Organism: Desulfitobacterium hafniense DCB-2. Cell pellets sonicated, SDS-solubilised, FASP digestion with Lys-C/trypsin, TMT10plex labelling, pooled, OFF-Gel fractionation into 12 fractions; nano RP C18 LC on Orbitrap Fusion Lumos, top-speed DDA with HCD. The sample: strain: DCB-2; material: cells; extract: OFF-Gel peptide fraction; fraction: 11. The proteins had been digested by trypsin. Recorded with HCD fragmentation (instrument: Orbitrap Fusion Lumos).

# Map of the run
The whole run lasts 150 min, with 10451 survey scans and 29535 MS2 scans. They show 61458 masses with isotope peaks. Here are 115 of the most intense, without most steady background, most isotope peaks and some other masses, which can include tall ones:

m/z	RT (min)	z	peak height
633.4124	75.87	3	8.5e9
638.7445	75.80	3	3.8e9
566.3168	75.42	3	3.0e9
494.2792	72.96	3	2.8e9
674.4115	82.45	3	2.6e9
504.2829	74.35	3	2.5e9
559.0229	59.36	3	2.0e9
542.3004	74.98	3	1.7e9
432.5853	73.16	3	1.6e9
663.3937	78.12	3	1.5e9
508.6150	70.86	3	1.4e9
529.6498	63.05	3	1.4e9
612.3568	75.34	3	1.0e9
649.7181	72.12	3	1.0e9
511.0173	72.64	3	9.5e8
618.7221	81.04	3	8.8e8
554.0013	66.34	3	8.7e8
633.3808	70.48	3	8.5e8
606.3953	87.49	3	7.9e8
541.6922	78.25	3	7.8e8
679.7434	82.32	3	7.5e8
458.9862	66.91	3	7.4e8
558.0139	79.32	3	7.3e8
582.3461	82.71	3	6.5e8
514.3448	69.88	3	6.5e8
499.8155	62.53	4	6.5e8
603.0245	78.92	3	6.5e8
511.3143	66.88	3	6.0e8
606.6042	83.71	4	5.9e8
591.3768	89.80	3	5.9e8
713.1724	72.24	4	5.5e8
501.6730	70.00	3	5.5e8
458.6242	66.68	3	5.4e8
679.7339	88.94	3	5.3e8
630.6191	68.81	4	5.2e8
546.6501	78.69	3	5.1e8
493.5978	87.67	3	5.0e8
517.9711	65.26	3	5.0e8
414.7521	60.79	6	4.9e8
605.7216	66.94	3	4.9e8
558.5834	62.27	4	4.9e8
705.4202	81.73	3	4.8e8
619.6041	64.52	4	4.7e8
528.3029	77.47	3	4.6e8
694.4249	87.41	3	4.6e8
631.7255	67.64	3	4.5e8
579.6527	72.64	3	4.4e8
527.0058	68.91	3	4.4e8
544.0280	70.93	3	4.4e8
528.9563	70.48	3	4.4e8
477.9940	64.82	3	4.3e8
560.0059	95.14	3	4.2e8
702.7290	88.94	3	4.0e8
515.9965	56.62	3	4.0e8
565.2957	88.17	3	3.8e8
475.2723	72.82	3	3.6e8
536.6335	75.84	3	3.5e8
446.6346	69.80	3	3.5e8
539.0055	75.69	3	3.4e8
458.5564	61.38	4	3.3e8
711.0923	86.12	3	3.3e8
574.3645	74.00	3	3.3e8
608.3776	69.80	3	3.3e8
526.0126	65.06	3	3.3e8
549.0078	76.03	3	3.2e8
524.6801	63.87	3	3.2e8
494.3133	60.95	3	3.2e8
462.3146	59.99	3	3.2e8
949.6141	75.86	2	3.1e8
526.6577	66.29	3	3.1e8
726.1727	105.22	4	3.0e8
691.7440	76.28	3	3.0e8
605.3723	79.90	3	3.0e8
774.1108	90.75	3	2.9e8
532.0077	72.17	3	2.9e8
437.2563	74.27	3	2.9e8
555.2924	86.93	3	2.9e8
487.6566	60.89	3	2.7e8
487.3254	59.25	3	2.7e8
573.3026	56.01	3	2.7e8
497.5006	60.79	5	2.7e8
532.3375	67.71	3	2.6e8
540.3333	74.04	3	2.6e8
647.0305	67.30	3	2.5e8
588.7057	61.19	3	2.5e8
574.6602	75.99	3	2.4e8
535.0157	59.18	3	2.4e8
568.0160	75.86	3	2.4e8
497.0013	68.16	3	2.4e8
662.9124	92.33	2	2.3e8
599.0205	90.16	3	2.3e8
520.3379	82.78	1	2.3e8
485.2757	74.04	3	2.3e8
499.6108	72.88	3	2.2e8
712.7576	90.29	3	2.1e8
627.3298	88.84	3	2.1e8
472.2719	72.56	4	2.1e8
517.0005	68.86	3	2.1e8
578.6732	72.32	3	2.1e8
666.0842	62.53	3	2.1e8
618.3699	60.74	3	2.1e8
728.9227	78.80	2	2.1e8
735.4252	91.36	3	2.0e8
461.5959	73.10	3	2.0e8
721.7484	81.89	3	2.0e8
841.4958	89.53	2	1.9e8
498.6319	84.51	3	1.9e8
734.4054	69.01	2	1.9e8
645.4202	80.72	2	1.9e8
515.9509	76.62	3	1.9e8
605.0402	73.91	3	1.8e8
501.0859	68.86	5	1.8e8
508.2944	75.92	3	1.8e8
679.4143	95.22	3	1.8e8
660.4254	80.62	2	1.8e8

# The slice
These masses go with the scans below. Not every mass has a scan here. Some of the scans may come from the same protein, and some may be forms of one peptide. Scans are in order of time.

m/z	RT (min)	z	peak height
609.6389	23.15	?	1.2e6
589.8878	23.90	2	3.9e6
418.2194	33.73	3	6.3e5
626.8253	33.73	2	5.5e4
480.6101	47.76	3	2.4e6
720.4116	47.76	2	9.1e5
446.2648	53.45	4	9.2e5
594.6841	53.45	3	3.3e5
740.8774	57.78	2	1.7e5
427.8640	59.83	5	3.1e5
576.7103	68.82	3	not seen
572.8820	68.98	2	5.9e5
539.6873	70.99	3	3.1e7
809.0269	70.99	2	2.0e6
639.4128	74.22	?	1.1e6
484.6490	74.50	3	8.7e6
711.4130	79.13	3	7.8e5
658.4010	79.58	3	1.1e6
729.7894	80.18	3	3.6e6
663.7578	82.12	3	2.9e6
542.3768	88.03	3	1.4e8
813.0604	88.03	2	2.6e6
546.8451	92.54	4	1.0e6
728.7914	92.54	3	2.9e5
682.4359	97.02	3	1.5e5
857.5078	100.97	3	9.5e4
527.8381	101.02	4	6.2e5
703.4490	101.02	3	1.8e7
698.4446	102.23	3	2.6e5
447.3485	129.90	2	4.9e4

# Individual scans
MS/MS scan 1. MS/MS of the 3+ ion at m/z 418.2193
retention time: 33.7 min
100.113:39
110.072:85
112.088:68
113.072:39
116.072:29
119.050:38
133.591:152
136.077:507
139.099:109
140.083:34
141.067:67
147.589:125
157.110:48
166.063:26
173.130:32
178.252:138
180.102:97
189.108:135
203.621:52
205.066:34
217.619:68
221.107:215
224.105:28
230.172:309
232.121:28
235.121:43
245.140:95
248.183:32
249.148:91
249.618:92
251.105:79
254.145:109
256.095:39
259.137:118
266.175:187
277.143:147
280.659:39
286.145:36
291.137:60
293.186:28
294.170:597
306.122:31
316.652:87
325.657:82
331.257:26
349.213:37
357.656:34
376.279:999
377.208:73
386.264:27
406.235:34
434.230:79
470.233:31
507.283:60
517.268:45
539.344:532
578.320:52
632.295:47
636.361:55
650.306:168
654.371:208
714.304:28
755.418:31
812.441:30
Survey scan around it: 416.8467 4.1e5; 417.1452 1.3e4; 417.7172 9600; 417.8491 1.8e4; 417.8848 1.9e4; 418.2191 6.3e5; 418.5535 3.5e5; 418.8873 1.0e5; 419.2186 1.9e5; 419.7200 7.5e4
Best candidate: RHM[+15.9949]GTDYK[+229.1629] (prob. 99%)
Annotation: 110.072 immonium H, 112.088 immonium R-NH3, 136.077 immonium Y, 147.589 b2²⁺, 205.066 internal M[+15.9949]G, 221.107 b3²⁺, 230.172 intact tag, 249.618 b4²⁺, 266.175 a2, 277.143 b2-NH3, 291.137 b5-H2O²⁺, 294.170 b2, 357.656 b6²⁺, 376.279 y1, 377.208 b3-CH4SO, 434.230 b4-CH4SO, 539.344 y2, 636.361 y3-H2O, 650.306 b6-CH4SO, 654.371 y3, 714.304 b6, 755.418 y4, 812.441 y5

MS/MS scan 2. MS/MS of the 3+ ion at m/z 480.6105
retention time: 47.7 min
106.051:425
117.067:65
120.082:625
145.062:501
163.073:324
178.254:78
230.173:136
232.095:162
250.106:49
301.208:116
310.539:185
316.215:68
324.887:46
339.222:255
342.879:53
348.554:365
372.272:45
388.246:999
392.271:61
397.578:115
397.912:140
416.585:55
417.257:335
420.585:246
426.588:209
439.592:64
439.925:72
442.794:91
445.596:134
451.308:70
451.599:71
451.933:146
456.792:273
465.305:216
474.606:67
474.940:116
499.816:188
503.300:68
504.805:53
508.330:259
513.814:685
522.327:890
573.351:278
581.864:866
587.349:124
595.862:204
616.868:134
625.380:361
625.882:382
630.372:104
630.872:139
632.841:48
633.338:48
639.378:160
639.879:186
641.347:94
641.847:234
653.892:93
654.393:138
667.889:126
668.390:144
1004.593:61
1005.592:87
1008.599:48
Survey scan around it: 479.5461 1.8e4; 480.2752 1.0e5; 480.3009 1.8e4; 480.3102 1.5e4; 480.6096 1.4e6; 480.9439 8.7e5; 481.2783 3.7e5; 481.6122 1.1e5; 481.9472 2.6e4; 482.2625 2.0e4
Best candidate: [+229.1629]-K[+229.1629]RGENFSGS (prob. 90%)
Annotation: 106.051 y1, 120.082 immonium F, 145.062 y2-H2O, 163.073 y2, 230.173 intact tag, 232.095 y3-H2O, 250.106 y3, 372.272 b2²⁺, 392.271 b3-NH3²⁺, 456.792 b4-NH3²⁺, 465.305 b4²⁺, 474.606 precursor-H2O³⁺, 513.814 b5-NH3²⁺, 522.327 b5²⁺, 587.349 b6-NH3²⁺, 595.862 b6²⁺, 630.372 b7-H2O²⁺, 630.872 b7-H2O²⁺ 13C, 639.378 b7²⁺, 639.879 b7²⁺ 13C, 667.889 b8²⁺, 668.390 b8²⁺ 13C

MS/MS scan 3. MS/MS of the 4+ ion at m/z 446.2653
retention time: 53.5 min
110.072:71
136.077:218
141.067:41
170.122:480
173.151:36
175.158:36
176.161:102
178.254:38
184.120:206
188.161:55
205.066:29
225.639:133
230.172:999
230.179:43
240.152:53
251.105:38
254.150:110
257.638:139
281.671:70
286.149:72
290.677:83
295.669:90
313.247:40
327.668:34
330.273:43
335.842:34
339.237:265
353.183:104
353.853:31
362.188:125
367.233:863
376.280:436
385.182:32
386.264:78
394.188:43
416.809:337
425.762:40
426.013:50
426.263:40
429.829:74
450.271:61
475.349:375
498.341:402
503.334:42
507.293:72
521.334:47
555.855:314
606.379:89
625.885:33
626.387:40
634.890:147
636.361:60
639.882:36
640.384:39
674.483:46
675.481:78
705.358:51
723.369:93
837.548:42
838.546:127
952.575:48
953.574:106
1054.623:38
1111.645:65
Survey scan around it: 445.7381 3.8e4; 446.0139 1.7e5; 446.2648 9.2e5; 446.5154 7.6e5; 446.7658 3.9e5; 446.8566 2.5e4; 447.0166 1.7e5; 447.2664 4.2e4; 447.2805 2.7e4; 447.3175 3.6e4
Best candidate: [+229.1629]-HM[+15.9949]GTDYK[+229.1629]VK[+229.1629] (prob. 99%)
Annotation: 110.072 immonium H, 136.077 immonium Y, 184.120 b1²⁺, 205.066 internal M[+15.9949]G, 230.172 intact tag, 257.638 b2²⁺, 286.149 b3²⁺, 327.668 b4-H2O²⁺, 339.237 a1, 367.233 b1, 376.280 y1, 385.182 b5-H2O²⁺, 394.188 b5²⁺, 416.809 y3²⁺, 450.271 b2-CH4SO, 475.349 y2, 498.341 y4²⁺, 507.293 b3-CH4SO, 521.334 internal YK[+229.1629], 555.855 y5²⁺, 606.379 y6²⁺, 625.885 y7-H2O²⁺, 626.387 y7-H2O²⁺ 13C, 634.890 y7²⁺, 636.361 internal DYK[+229.1629], 723.369 b5-CH4SO

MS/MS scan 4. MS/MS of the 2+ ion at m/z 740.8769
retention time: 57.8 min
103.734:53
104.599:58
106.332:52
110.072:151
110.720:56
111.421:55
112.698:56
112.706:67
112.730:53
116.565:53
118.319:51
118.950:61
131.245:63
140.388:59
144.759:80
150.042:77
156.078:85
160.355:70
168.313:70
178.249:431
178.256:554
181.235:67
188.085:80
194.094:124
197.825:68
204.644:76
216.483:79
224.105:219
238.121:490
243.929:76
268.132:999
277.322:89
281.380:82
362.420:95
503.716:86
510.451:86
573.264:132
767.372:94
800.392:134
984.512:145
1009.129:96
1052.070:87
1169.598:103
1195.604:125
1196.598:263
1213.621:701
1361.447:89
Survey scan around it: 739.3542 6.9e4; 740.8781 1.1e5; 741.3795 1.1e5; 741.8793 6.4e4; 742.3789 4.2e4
Best candidate: unassigned

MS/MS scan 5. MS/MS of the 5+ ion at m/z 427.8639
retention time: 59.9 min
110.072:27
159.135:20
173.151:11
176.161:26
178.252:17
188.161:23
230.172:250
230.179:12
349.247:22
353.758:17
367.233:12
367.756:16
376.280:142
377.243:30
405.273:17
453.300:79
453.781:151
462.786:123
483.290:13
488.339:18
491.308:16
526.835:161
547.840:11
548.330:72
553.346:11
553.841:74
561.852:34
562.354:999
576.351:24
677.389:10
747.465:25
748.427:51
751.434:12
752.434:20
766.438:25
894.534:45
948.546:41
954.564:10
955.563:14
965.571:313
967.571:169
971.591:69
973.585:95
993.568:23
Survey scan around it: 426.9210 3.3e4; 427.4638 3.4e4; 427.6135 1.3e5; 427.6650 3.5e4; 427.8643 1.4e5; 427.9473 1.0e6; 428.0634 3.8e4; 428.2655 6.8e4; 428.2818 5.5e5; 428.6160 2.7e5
Best candidate: [+229.1629]-HHAFTSHILEK[+229.1629]K[+229.1629] (prob. 25%); or other (prob. 75%)
Annotation: 110.072 immonium H, 230.172 intact tag, 367.233 b1, 376.280 y1, 488.339 y4²⁺

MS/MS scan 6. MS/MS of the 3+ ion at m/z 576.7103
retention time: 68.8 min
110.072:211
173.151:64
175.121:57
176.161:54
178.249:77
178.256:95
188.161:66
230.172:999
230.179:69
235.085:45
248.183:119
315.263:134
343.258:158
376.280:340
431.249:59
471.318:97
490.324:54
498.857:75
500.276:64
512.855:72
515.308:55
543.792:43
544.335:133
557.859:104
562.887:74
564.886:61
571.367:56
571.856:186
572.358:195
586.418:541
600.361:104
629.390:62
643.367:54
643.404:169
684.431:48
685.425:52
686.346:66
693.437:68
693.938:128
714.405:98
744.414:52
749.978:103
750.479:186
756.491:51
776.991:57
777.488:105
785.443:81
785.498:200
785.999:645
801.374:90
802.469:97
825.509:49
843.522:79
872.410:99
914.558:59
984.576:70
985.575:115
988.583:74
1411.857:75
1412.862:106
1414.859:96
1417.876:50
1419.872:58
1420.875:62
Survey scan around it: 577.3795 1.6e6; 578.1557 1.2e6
Best candidate: [+229.1629]-LQENAK[+229.1629]PIK[+229.1629] (prob. 99%)
Annotation: 230.172 intact tag, 315.263 a1, 343.258 b1, 376.280 y1, 471.318 b2, 564.886 y6²⁺, 571.856 b6²⁺, 572.358 b6²⁺ 13C, 586.418 y3, 600.361 b3, 684.431 y8-H2O²⁺, 693.437 y8²⁺, 714.405 b4, 785.443 b5

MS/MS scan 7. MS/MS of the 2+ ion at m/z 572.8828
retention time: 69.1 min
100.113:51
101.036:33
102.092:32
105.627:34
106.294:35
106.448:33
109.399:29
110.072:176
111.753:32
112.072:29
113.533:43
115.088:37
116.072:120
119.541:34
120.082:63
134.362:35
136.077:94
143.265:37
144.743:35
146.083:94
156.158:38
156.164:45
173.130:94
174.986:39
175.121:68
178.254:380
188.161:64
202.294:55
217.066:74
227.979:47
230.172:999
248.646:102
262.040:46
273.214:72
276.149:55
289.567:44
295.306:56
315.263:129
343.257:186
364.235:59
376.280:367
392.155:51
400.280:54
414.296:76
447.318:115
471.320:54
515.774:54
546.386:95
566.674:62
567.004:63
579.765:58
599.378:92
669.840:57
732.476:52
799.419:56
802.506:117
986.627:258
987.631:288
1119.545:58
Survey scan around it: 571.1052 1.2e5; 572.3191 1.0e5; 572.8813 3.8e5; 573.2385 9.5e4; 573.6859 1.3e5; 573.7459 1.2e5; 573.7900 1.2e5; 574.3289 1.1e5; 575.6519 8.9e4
Best candidate: [+229.1629]-LAGQVAK[+229.1629] (prob. 95%)
Annotation: 230.172 intact tag, 315.263 a1, 343.257 b1, 376.280 y1, 414.296 b2, 447.318 y2, 471.320 b3, 546.386 y3, 599.378 b4, 802.506 y6

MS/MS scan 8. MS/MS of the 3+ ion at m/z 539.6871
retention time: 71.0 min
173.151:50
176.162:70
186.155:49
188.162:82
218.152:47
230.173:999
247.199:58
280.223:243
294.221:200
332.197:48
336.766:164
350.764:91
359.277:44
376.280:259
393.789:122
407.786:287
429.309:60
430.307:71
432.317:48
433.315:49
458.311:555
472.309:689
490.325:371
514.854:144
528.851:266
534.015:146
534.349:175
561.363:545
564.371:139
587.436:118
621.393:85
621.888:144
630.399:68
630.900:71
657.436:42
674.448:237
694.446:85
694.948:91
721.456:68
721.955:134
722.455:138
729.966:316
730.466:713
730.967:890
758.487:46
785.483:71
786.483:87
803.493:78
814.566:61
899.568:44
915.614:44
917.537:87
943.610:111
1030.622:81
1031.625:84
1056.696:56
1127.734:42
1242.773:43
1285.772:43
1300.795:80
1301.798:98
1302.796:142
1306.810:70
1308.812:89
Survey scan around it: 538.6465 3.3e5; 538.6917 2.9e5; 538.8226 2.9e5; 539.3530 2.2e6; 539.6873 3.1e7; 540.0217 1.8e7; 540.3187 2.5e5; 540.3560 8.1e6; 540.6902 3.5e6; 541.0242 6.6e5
Best candidate: [+229.1629]-K[+229.1629]LNELANK[+229.1629] (prob. 99%)
Annotation: 230.173 intact tag, 294.221 b1²⁺, 350.764 b2²⁺, 376.280 y1, 407.786 b3²⁺, 472.309 b4²⁺, 490.325 y2, 528.851 b5²⁺, 534.015 precursor-NH3³⁺, 534.349 precursor-NH3³⁺ 13C, 561.363 y3, 564.371 b6²⁺, 587.436 b1, 621.393 b7²⁺, 674.448 y4, 785.483 y5-H2O, 803.493 y5, 814.566 b3, 915.614 a4, 917.537 y6, 943.610 b4, 1030.622 y7, 1031.625 y7 13C, 1056.696 b5, 1127.734 b6

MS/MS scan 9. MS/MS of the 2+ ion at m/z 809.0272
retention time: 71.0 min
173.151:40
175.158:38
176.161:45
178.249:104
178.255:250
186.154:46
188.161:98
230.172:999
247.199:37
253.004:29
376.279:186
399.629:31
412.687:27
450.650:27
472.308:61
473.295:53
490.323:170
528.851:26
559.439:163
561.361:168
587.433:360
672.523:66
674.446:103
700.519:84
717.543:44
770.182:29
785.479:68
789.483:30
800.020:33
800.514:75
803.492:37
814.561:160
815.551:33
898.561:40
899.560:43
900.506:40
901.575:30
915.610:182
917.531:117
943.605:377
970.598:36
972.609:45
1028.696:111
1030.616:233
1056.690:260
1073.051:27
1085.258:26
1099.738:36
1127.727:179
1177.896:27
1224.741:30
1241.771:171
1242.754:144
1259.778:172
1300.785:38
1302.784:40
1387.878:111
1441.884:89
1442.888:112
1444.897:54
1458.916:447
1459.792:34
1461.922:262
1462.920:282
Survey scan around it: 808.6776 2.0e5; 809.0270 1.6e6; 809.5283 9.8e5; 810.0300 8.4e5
The same neutral mass as scan 8, at another charge and at about the same time. The peaks in common include that scan's b6, y1, y2, y3, y4, y5, y6 and y7.
Best candidate: [+229.1629]-K[+229.1629]LNELANK[+229.1629] (prob. 99%)
Annotation: 230.172 intact tag, 376.279 y1, 472.308 b4²⁺, 473.295 y2-NH3, 490.323 y2, 528.851 b5²⁺, 559.439 a1, 561.361 y3, 587.433 b1, 672.523 a2, 674.446 y4, 700.519 b2, 785.479 y5-H2O, 800.020 precursor-H2O²⁺, 800.514 precursor-NH3²⁺, 803.492 y5, 814.561 b3, 900.506 y6-NH3, 915.610 a4, 917.531 y6, 943.605 b4, 1028.696 a5, 1030.616 y7, 1056.690 b5, 1099.738 a6, 1127.727 b6, 1224.741 b7-NH3, 1241.771 b7

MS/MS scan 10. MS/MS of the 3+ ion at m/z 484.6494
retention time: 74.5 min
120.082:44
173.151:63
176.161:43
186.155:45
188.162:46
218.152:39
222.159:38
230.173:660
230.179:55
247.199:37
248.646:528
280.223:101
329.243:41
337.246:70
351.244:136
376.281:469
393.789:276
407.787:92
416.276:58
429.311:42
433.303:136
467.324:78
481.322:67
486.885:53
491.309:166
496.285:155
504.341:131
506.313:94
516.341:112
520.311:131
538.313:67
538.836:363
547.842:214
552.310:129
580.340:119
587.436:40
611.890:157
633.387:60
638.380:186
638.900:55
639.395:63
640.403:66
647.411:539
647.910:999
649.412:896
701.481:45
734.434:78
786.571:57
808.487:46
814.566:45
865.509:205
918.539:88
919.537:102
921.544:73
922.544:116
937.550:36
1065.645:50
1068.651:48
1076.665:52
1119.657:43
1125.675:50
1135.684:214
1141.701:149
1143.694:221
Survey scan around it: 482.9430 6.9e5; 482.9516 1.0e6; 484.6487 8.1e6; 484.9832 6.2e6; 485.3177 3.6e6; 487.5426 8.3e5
Best candidate: [+229.1629]-K[+229.1629]GGLFDK[+229.1629] (prob. 99%)
Annotation: 120.082 immonium F, 230.173 intact tag, 351.244 b3²⁺, 376.281 y1, 407.787 b4²⁺, 481.322 b5²⁺, 491.309 y2, 538.836 b6²⁺, 587.436 b1, 638.380 y3, 701.481 b3, 734.434 y4-NH3, 786.571 a4, 808.487 y5, 814.566 b4, 865.509 y6, 1076.665 b6

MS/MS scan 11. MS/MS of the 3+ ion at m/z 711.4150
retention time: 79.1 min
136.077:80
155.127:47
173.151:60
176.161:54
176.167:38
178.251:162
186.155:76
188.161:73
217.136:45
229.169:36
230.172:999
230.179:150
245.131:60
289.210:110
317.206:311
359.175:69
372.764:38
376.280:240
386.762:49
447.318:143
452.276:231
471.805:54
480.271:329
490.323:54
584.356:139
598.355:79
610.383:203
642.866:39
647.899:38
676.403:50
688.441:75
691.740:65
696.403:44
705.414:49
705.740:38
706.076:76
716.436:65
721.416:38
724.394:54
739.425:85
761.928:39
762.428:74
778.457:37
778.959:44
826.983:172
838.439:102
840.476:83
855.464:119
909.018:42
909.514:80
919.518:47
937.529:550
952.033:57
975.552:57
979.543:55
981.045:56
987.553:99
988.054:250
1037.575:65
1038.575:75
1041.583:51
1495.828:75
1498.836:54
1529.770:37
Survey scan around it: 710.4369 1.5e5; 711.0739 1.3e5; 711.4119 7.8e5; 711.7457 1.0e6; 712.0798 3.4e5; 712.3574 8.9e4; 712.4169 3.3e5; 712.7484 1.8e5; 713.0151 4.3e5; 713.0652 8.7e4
Best candidate: [+229.1629]-SYPFNK[+229.1629]PTEYAK[+229.1629] (prob. 99%)
Annotation: 136.077 immonium Y, 217.136 internal PF-CO, 230.172 intact tag, 245.131 internal PF, 289.210 a1, 317.206 b1, 359.175 internal PFN, 376.280 y1, 447.318 y2, 452.276 a2, 480.271 b2, 598.355 b6²⁺, 610.383 y3, 647.899 y7²⁺, 696.403 y8-NH3²⁺, 705.414 precursor-H2O³⁺, 705.740 precursor-NH3³⁺, 706.076 precursor-NH3³⁺ 13C, 716.436 internal PFNK[+229.1629], 721.416 y4-H2O, 724.394 b4, 739.425 y4, 761.928 b9²⁺, 778.457 y9²⁺, 778.959 y9²⁺ 13C, 826.983 y10²⁺, 838.439 b5, 840.476 y5, 919.518 y6-H2O, 937.529 y6

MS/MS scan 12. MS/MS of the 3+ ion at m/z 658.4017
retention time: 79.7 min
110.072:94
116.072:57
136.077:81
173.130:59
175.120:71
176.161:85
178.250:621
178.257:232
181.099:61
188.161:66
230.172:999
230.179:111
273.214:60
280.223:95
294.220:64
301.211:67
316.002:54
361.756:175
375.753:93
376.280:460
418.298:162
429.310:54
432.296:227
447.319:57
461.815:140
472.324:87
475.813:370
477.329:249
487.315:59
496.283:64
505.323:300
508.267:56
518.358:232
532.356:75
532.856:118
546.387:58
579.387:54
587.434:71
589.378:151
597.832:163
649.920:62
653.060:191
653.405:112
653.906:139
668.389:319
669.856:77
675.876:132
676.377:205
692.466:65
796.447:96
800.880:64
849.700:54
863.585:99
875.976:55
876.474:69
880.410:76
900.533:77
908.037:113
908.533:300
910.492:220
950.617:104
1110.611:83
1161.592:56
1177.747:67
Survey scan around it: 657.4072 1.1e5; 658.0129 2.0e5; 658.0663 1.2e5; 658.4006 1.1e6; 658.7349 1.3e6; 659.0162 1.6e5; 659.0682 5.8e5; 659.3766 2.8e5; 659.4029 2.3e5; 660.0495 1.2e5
Best candidate: [+229.1629]-K[+229.1629]YLSINQYEK[+229.1629] (prob. 99%)
Annotation: 136.077 immonium Y, 230.172 intact tag, 294.220 b1²⁺, 375.753 b2²⁺, 376.280 y1, 432.296 b3²⁺, 475.813 b4²⁺, 487.315 y2-H2O, 505.323 y2, 532.356 b5²⁺, 587.434 b1, 589.378 b6²⁺, 653.405 b7²⁺, 653.906 b7²⁺ 13C, 668.389 y3, 796.447 y4, 863.585 b3, 910.492 y5, 950.617 b4, 1110.611 y7, 1177.747 b6

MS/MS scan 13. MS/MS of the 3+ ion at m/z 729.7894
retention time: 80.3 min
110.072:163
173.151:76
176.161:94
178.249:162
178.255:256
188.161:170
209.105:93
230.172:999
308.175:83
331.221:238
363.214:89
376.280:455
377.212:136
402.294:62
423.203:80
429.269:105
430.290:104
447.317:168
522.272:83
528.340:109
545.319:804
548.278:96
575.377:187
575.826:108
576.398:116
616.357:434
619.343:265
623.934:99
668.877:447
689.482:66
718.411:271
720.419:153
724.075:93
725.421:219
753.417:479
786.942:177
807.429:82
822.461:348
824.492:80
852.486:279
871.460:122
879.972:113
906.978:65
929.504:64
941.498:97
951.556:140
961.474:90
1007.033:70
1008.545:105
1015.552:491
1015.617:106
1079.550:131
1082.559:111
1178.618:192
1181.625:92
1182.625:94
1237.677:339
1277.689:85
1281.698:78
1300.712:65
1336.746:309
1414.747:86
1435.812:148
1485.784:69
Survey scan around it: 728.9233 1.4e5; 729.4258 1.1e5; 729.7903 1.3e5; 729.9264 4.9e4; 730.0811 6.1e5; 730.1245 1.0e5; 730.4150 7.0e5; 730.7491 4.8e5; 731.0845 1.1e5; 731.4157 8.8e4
Best candidate: [+229.1629]-QAVSNPDK[+229.1629]TVISIK[+229.1629] (prob. 75%); or other (prob. 25%)
Annotation: 230.172 intact tag, 376.280 y1, 429.269 b2, 528.340 b3, 576.398 y3, 623.934 y7²⁺, 689.482 y4, 941.498 b7

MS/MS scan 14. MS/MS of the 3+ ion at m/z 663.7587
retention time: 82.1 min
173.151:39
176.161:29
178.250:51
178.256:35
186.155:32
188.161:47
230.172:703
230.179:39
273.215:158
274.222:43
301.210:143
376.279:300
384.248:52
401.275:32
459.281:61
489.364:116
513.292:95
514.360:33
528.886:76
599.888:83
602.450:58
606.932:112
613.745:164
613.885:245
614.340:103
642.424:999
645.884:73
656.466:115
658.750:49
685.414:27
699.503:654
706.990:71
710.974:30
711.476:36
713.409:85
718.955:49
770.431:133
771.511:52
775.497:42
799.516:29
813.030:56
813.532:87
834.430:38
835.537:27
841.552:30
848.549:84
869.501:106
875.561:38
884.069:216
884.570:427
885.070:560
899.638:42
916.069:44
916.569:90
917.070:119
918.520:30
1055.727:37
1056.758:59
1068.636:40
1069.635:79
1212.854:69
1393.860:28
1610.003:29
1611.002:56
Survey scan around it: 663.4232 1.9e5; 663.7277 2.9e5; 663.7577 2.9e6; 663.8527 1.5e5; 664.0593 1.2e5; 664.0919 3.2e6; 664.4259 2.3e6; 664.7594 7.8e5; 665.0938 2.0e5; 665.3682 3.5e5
Best candidate: [+229.1629]-AM[+15.9949]ETVGVK[+229.1629]PLIK[+229.1629] (prob. 99%)
Annotation: 230.172 intact tag, 273.215 a1, 301.210 b1, 376.279 y1, 384.248 b2-CH4SO, 489.364 y2, 513.292 b3-CH4SO, 514.360 internal GVK[+229.1629], 528.886 y5²⁺, 602.450 y3, 606.932 y7²⁺, 614.340 b4-CH4SO, 642.424 precursor-CH4SO³⁺, 645.884 b8²⁺, 656.466 y8²⁺, 699.503 y4, 706.990 y9²⁺, 713.409 b5-CH4SO, 770.431 b6-CH4SO, 771.511 y10²⁺, 834.430 b6, 869.501 b7-CH4SO, 1056.758 y5, 1212.854 y7

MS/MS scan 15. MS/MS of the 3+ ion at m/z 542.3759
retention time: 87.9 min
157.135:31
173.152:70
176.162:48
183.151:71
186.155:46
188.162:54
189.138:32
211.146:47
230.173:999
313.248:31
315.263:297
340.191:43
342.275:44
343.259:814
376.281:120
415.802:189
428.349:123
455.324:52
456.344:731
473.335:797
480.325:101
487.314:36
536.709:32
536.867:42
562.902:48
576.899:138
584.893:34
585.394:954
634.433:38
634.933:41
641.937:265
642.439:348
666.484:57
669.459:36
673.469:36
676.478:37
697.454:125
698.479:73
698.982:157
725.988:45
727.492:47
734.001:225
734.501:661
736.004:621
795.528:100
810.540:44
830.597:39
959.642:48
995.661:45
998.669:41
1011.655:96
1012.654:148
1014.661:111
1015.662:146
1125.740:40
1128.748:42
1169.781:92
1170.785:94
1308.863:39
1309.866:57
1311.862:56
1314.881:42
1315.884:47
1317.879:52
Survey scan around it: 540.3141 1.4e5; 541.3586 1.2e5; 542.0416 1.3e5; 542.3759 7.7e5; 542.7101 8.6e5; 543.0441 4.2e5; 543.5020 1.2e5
Best candidate: [+229.1629]-LLPIEK[+229.1629]PK[+229.1629] (prob. 99%)
Annotation: 183.151 internal LP-CO, 211.146 internal LP, 230.173 intact tag, 315.263 a1, 340.191 internal PIE, 343.259 b1, 376.281 y1, 415.802 y3²⁺, 428.349 a2, 455.324 y2-H2O, 456.344 b2, 473.335 y2, 480.325 y4²⁺, 487.314 internal EK[+229.1629], 536.867 y5²⁺, 576.899 b6²⁺, 585.394 y6²⁺, 641.937 y7²⁺, 642.439 y7²⁺ 13C, 666.484 b4, 697.454 internal PIEK[+229.1629], 795.528 b5, 830.597 y3, 959.642 y4, 1169.781 y6, 1170.785 y6 13C

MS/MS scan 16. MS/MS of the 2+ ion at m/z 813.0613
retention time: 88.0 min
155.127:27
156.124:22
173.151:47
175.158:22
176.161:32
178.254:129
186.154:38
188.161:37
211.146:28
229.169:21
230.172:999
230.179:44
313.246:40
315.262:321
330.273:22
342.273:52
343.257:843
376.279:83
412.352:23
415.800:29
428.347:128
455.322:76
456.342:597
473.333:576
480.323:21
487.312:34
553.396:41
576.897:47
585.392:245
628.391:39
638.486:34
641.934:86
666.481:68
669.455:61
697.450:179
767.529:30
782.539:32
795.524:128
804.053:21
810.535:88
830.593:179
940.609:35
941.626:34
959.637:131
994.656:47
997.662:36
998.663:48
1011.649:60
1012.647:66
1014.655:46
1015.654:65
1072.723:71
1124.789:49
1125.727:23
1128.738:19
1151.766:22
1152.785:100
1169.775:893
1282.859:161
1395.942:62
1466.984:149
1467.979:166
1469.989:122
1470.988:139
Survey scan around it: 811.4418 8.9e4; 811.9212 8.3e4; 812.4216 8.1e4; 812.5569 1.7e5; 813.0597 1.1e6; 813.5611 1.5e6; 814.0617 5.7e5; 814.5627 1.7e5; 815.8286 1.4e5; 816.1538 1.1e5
Same neutral mass as scan 15, at another charge and at about the same time. Recurring here: scan 15's y1, y2, y3, y4, y4²⁺, y6, y6²⁺ and y7²⁺.
Best candidate: [+229.1629]-LLPIEK[+229.1629]PK[+229.1629] (prob. 99%)
Annotation: 211.146 internal LP, 230.172 intact tag, 315.262 a1, 343.257 b1, 376.279 y1, 428.347 a2, 455.322 y2-H2O, 456.342 b2, 473.333 y2, 480.323 y4²⁺, 487.312 internal EK[+229.1629], 553.396 b3, 576.897 b6²⁺, 585.392 y6²⁺, 638.486 a4, 641.934 y7²⁺, 666.481 b4, 697.450 internal PIEK[+229.1629], 767.529 a5, 795.524 b5, 804.053 precursor-H2O²⁺, 830.593 y3, 941.626 y4-H2O, 959.637 y4, 1072.723 y5, 1124.789 a6, 1151.766 y6-H2O, 1152.785 b6, 1169.775 y6, 1282.859 y7

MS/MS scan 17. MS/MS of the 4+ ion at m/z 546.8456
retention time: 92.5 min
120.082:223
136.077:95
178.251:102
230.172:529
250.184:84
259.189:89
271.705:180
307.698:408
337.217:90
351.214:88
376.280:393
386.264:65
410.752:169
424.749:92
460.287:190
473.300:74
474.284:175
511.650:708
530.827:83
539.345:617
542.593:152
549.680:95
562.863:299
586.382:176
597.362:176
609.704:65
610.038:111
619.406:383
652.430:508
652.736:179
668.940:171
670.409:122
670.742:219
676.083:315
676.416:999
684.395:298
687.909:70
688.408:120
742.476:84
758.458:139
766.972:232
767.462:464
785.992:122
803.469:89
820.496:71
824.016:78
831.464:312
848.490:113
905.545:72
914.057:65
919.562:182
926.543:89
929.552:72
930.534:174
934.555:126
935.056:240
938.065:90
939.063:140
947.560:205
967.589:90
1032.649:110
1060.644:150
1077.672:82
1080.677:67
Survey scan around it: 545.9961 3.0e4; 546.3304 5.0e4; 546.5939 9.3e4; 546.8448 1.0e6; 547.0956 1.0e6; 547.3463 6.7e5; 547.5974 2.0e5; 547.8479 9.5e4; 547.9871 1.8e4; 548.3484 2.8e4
Best candidate: [+229.1629]-LRDSFVIK[+229.1629]DLYK[+229.1629] (prob. 99%)
Annotation: 120.082 immonium F, 136.077 immonium Y, 230.172 intact tag, 250.184 b2²⁺, 307.698 b3²⁺, 351.214 b4²⁺, 376.280 y1, 424.749 b5²⁺, 473.300 internal K[+229.1629]D, 474.284 b6²⁺, 511.650 b9³⁺, 530.827 b7²⁺, 539.345 y2, 542.593 precursor-NH3⁴⁺, 562.863 y5²⁺, 586.382 internal IK[+229.1629]D, 597.362 b3-NH3, 619.406 y6²⁺, 652.430 y3, 668.940 y7²⁺, 684.395 b4-NH3, 742.476 y8²⁺, 758.458 b9-NH3²⁺, 766.972 b9²⁺, 767.462 y4, 785.992 y9²⁺, 820.496 a5, 831.464 b5-NH3, 848.490 b5, 919.562 a6, 929.552 b6-H2O, 930.534 b6-NH3, 947.560 b6, 1032.649 a7, 1060.644 b7

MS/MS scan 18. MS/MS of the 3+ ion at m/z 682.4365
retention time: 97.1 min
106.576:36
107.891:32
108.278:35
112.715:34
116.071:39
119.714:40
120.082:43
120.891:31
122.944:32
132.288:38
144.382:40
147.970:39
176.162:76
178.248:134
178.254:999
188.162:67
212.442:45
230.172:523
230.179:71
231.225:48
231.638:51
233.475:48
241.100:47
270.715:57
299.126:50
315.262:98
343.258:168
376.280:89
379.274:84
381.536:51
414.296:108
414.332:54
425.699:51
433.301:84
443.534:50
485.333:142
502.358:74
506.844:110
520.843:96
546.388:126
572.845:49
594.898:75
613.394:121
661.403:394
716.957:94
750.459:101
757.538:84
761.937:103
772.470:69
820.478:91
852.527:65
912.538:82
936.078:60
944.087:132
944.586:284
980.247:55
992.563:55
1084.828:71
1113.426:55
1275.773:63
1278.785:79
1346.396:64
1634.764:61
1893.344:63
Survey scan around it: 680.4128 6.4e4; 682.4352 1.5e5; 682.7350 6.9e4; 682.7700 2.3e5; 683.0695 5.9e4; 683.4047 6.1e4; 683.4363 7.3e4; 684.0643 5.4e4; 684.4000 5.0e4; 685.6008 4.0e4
Best candidate: [+229.1629]-LAAQPFGLK[+229.1629]DLGK[+229.1629] (prob. 99%)
Annotation: 120.082 immonium F, 230.172 intact tag, 315.262 a1, 343.258 b1, 376.280 y1, 414.296 b2, 433.301 y2, 485.333 b3, 546.388 y3, 594.898 y7²⁺, 613.394 b4, 716.957 y9²⁺, 750.459 b10²⁺, 772.470 y10-NH3²⁺

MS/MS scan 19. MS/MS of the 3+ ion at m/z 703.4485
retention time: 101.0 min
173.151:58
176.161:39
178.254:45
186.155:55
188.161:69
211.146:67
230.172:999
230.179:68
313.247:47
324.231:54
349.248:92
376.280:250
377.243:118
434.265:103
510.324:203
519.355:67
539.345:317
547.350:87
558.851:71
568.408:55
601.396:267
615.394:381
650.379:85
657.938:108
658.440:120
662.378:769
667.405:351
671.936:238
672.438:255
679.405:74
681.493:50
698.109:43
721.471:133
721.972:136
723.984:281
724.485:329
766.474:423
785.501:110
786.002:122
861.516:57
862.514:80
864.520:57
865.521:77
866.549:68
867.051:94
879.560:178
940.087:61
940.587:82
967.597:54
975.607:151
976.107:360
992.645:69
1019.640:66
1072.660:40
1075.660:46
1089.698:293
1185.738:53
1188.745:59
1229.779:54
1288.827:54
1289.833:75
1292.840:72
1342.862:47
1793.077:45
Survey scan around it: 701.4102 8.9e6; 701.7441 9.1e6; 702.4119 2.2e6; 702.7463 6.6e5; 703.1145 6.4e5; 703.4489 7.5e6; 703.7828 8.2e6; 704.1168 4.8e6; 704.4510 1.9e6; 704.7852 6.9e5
Best candidate: [+229.1629]-FGLDK[+229.1629]PLIVQYK[+229.1629] (prob. 99%)
Annotation: 211.146 internal PL, 230.172 intact tag, 324.231 internal PLI, 349.248 a1, 376.280 y1, 377.243 b1, 434.265 b2, 510.324 b5²⁺, 519.355 a3, 539.345 y2, 547.350 b3, 558.851 b6²⁺, 568.408 internal K[+229.1629]PL, 615.394 b7²⁺, 650.379 y3-NH3, 662.378 b4, 667.405 y3, 671.936 b8²⁺, 672.438 b8²⁺ 13C, 681.493 internal K[+229.1629]PLI, 721.471 b9²⁺, 721.972 b9²⁺ 13C, 723.984 y8²⁺, 724.485 y8²⁺ 13C, 766.474 y4, 785.501 b10²⁺, 786.002 b10²⁺ 13C, 866.549 y11²⁺, 867.051 y11²⁺ 13C, 879.560 y5, 992.645 y6, 1019.640 b5, 1089.698 y7, 1229.779 b7, 1342.862 b8

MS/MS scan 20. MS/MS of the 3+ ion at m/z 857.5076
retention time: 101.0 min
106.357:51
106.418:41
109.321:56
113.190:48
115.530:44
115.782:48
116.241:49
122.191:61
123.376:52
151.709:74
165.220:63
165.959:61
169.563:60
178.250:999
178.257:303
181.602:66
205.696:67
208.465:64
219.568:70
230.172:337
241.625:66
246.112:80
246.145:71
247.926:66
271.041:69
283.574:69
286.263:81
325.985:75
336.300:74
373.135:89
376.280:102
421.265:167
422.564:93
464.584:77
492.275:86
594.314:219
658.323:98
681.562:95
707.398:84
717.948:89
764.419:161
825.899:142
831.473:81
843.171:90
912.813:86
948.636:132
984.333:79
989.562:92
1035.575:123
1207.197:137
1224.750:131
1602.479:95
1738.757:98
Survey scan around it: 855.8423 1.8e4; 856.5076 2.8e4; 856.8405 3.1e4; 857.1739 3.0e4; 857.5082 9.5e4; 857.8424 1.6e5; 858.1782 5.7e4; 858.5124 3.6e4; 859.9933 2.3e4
Best candidate: [+229.1629]-SSW[+3.9949]IGLTGTPIFETNK[+229.1629]K[+229.1629] (prob. 85%); or other (prob. 15%)
Annotation: 230.172 intact tag, 376.280 y1, 594.314 b3, 707.398 b4, 717.948 y8²⁺, 764.419 b5, 948.636 y4, 1035.575 b8, 1224.750 y6

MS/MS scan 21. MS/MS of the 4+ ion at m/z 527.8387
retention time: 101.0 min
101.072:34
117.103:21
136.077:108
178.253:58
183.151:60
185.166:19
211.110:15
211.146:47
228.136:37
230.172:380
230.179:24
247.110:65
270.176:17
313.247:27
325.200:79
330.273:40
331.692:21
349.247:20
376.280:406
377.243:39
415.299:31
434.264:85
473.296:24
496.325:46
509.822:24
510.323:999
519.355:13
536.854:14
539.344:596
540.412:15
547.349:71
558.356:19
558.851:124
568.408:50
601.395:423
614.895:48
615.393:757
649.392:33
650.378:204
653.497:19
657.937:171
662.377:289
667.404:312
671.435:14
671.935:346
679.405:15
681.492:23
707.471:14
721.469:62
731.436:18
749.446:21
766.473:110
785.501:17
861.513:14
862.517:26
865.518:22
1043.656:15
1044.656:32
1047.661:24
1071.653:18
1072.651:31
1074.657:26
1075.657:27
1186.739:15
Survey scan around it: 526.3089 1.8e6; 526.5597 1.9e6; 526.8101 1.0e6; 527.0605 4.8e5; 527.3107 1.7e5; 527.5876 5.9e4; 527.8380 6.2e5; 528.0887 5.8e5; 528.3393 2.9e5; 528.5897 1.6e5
The same neutral mass as scan 19, at another charge and at about the same time. Recurring here: that scan's b7²⁺, b8²⁺, b9²⁺, b10²⁺, y1, y2, y3 and y4.
Best candidate: [+229.1629]-FGLDK[+229.1629]PLIVQYK[+229.1629] (prob. 99%)
Annotation: 101.072 immonium Q, 136.077 immonium Y, 183.151 internal PL-CO, 211.146 internal PL, 228.136 internal VQ, 230.172 intact tag, 270.176 y2²⁺, 349.247 a1, 376.280 y1, 377.243 b1, 434.264 b2, 473.296 internal DK[+229.1629], 510.323 b5²⁺, 519.355 a3, 539.344 y2, 547.349 b3, 558.851 b6²⁺, 568.408 internal K[+229.1629]PL, 615.393 b7²⁺, 649.392 y3-H2O, 650.378 y3-NH3, 662.377 b4, 667.404 y3, 671.935 b8²⁺, 681.492 internal K[+229.1629]PLI, 721.469 b9²⁺, 749.446 y4-NH3, 766.473 y4, 785.501 b10²⁺

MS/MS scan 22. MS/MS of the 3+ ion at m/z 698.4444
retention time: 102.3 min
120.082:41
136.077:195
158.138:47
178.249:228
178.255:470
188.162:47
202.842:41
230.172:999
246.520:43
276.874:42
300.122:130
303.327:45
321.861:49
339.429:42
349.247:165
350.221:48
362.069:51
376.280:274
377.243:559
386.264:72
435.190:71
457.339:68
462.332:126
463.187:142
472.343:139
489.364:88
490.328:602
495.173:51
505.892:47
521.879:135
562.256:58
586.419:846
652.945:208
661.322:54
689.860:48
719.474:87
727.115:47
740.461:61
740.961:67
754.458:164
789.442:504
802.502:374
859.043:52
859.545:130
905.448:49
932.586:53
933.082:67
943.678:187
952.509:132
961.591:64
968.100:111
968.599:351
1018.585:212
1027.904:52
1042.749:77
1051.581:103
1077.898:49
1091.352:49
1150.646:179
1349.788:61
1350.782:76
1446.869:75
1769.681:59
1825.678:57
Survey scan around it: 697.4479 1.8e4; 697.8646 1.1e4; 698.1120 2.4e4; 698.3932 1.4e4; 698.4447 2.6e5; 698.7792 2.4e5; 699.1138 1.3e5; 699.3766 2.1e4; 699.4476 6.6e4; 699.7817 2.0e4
Best candidate: [+229.1629]-FLPSDYVVK[+229.1629]PLK[+229.1629] (prob. 99%)
Annotation: 120.082 immonium F, 136.077 immonium Y, 230.172 intact tag, 300.122 internal PSD, 349.247 a1, 376.280 y1, 377.243 b1, 457.339 internal VK[+229.1629], 462.332 a2, 463.187 internal PSDY, 472.343 y4²⁺, 489.364 y2, 490.328 b2, 521.879 y5²⁺, 562.256 internal PSDYV, 586.419 y3, 652.945 y7²⁺, 661.322 internal PSDYVV, 719.474 internal YVVK[+229.1629], 754.458 b9²⁺, 789.442 b5, 802.502 y10²⁺, 859.043 y11²⁺, 943.678 y4, 952.509 b6, 1042.749 y5, 1051.581 b7, 1150.646 b8

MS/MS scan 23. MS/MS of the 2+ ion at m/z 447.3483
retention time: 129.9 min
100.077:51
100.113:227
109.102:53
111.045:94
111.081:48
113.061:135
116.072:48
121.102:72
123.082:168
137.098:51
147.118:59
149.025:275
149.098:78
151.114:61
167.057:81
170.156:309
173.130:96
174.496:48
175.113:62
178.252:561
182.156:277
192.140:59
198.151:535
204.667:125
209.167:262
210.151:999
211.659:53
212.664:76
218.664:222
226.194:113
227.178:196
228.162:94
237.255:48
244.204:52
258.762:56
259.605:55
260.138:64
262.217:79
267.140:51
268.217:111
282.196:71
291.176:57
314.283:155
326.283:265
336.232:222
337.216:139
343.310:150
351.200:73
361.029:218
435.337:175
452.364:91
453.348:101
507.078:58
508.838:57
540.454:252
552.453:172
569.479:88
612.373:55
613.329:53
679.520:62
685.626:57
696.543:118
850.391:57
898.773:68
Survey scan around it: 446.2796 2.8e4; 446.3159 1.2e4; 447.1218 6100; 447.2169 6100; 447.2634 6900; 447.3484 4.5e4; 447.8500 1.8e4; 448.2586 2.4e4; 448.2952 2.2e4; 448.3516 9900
Best candidate: unknown

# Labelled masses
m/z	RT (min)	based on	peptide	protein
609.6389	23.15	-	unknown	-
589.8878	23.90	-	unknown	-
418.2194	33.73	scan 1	RHM[+15.9949]GTDYK[+229.1629]	dnaK
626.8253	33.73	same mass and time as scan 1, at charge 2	RHM[+15.9949]GTDYK[+229.1629]	dnaK
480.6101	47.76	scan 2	[+229.1629]-K[+229.1629]RGENFSGS	Dihydropteroate synthase (B8FZD6)
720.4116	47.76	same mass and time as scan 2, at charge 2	[+229.1629]-K[+229.1629]RGENFSGS	Dihydropteroate synthase (B8FZD6)
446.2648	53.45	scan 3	[+229.1629]-HM[+15.9949]GTDYK[+229.1629]VK[+229.1629]	dnaK
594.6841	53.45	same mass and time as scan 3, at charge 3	[+229.1629]-HM[+15.9949]GTDYK[+229.1629]VK[+229.1629]	dnaK
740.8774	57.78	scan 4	unknown	-
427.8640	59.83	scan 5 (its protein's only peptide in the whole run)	[+229.1629]-HHAFTSHILEK[+229.1629]K[+229.1629] (only a guess)	rpmI, if the peptide is right (rests on one peptide)
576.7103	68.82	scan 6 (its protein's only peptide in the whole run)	[+229.1629]-LQENAK[+229.1629]PIK[+229.1629]	GCN5-related N-acetyltransferase (B8FU72) (rests on one peptide)
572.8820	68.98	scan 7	[+229.1629]-LAGQVAK[+229.1629]	dnaK
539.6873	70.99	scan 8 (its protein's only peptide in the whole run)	[+229.1629]-K[+229.1629]LNELANK[+229.1629]	Type I-B CRISPR-associated protein Cas8b/Csh1 (B8FSG5) (rests on one peptide)
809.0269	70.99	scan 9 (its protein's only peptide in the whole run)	[+229.1629]-K[+229.1629]LNELANK[+229.1629]	Type I-B CRISPR-associated protein Cas8b/Csh1 (B8FSG5) (rests on one peptide)
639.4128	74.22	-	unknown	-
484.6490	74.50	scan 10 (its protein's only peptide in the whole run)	[+229.1629]-K[+229.1629]GGLFDK[+229.1629]	Uncharacterized protein (B8G1I6) (rests on one peptide)
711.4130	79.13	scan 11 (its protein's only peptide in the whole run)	[+229.1629]-SYPFNK[+229.1629]PTEYAK[+229.1629]	FAD-dependent protein C-terminal domain-containing protein (B8G0Z9) (rests on one peptide)
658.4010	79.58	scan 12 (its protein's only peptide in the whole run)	[+229.1629]-K[+229.1629]YLSINQYEK[+229.1629]	Selenocysteine-specific elongation factor (B8FUK1) (rests on one peptide)
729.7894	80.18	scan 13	[+229.1629]-QAVSNPDK[+229.1629]TVISIK[+229.1629] (uncertain)	dnaK, if the peptide is right
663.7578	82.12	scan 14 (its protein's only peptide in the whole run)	[+229.1629]-AM[+15.9949]ETVGVK[+229.1629]PLIK[+229.1629]	pepT (rests on one peptide)
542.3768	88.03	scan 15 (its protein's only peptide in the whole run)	[+229.1629]-LLPIEK[+229.1629]PK[+229.1629]	atpG (rests on one peptide)
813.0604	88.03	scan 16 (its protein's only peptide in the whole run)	[+229.1629]-LLPIEK[+229.1629]PK[+229.1629]	atpG (rests on one peptide)
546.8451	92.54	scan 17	[+229.1629]-LRDSFVIK[+229.1629]DLYK[+229.1629]	Electron-transferring-flavoprotein dehydrogenase (B8FX79)
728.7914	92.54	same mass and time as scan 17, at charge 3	[+229.1629]-LRDSFVIK[+229.1629]DLYK[+229.1629]	Electron-transferring-flavoprotein dehydrogenase (B8FX79)
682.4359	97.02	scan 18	[+229.1629]-LAAQPFGLK[+229.1629]DLGK[+229.1629]	Dihydropteroate synthase (B8FZD6)
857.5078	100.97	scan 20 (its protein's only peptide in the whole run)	[+229.1629]-SSW[+3.9949]IGLTGTPIFETNK[+229.1629]K[+229.1629]	Type I restriction enzyme endonuclease subunit (B8FSI0) (rests on one peptide)
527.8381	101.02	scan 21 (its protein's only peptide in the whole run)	[+229.1629]-FGLDK[+229.1629]PLIVQYK[+229.1629]	Binding-protein-dependent transport systems inner membrane component (B8FZY2) (rests on one peptide)
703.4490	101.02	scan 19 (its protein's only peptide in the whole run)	[+229.1629]-FGLDK[+229.1629]PLIVQYK[+229.1629]	Binding-protein-dependent transport systems inner membrane component (B8FZY2) (rests on one peptide)
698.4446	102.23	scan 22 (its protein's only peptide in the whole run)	[+229.1629]-FLPSDYVVK[+229.1629]PLK[+229.1629]	Rhamnan synthesis F (B8FVR3) (rests on one peptide)
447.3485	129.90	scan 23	unknown	-

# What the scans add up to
- Scans 1, 3 and 7: 3 peptides of Chaperone protein DnaK (dnaK, B8FUN4). These scans cover residues 49-55 and 71-80 of its 614 residues. Scan 13 may belong here too.
- Scans 2 and 18: 2 peptides of Dihydropteroate synthase (Dhaf_0151, B8FZD6). These scans cover residues 99-111 and 399-407 of its 407 residues.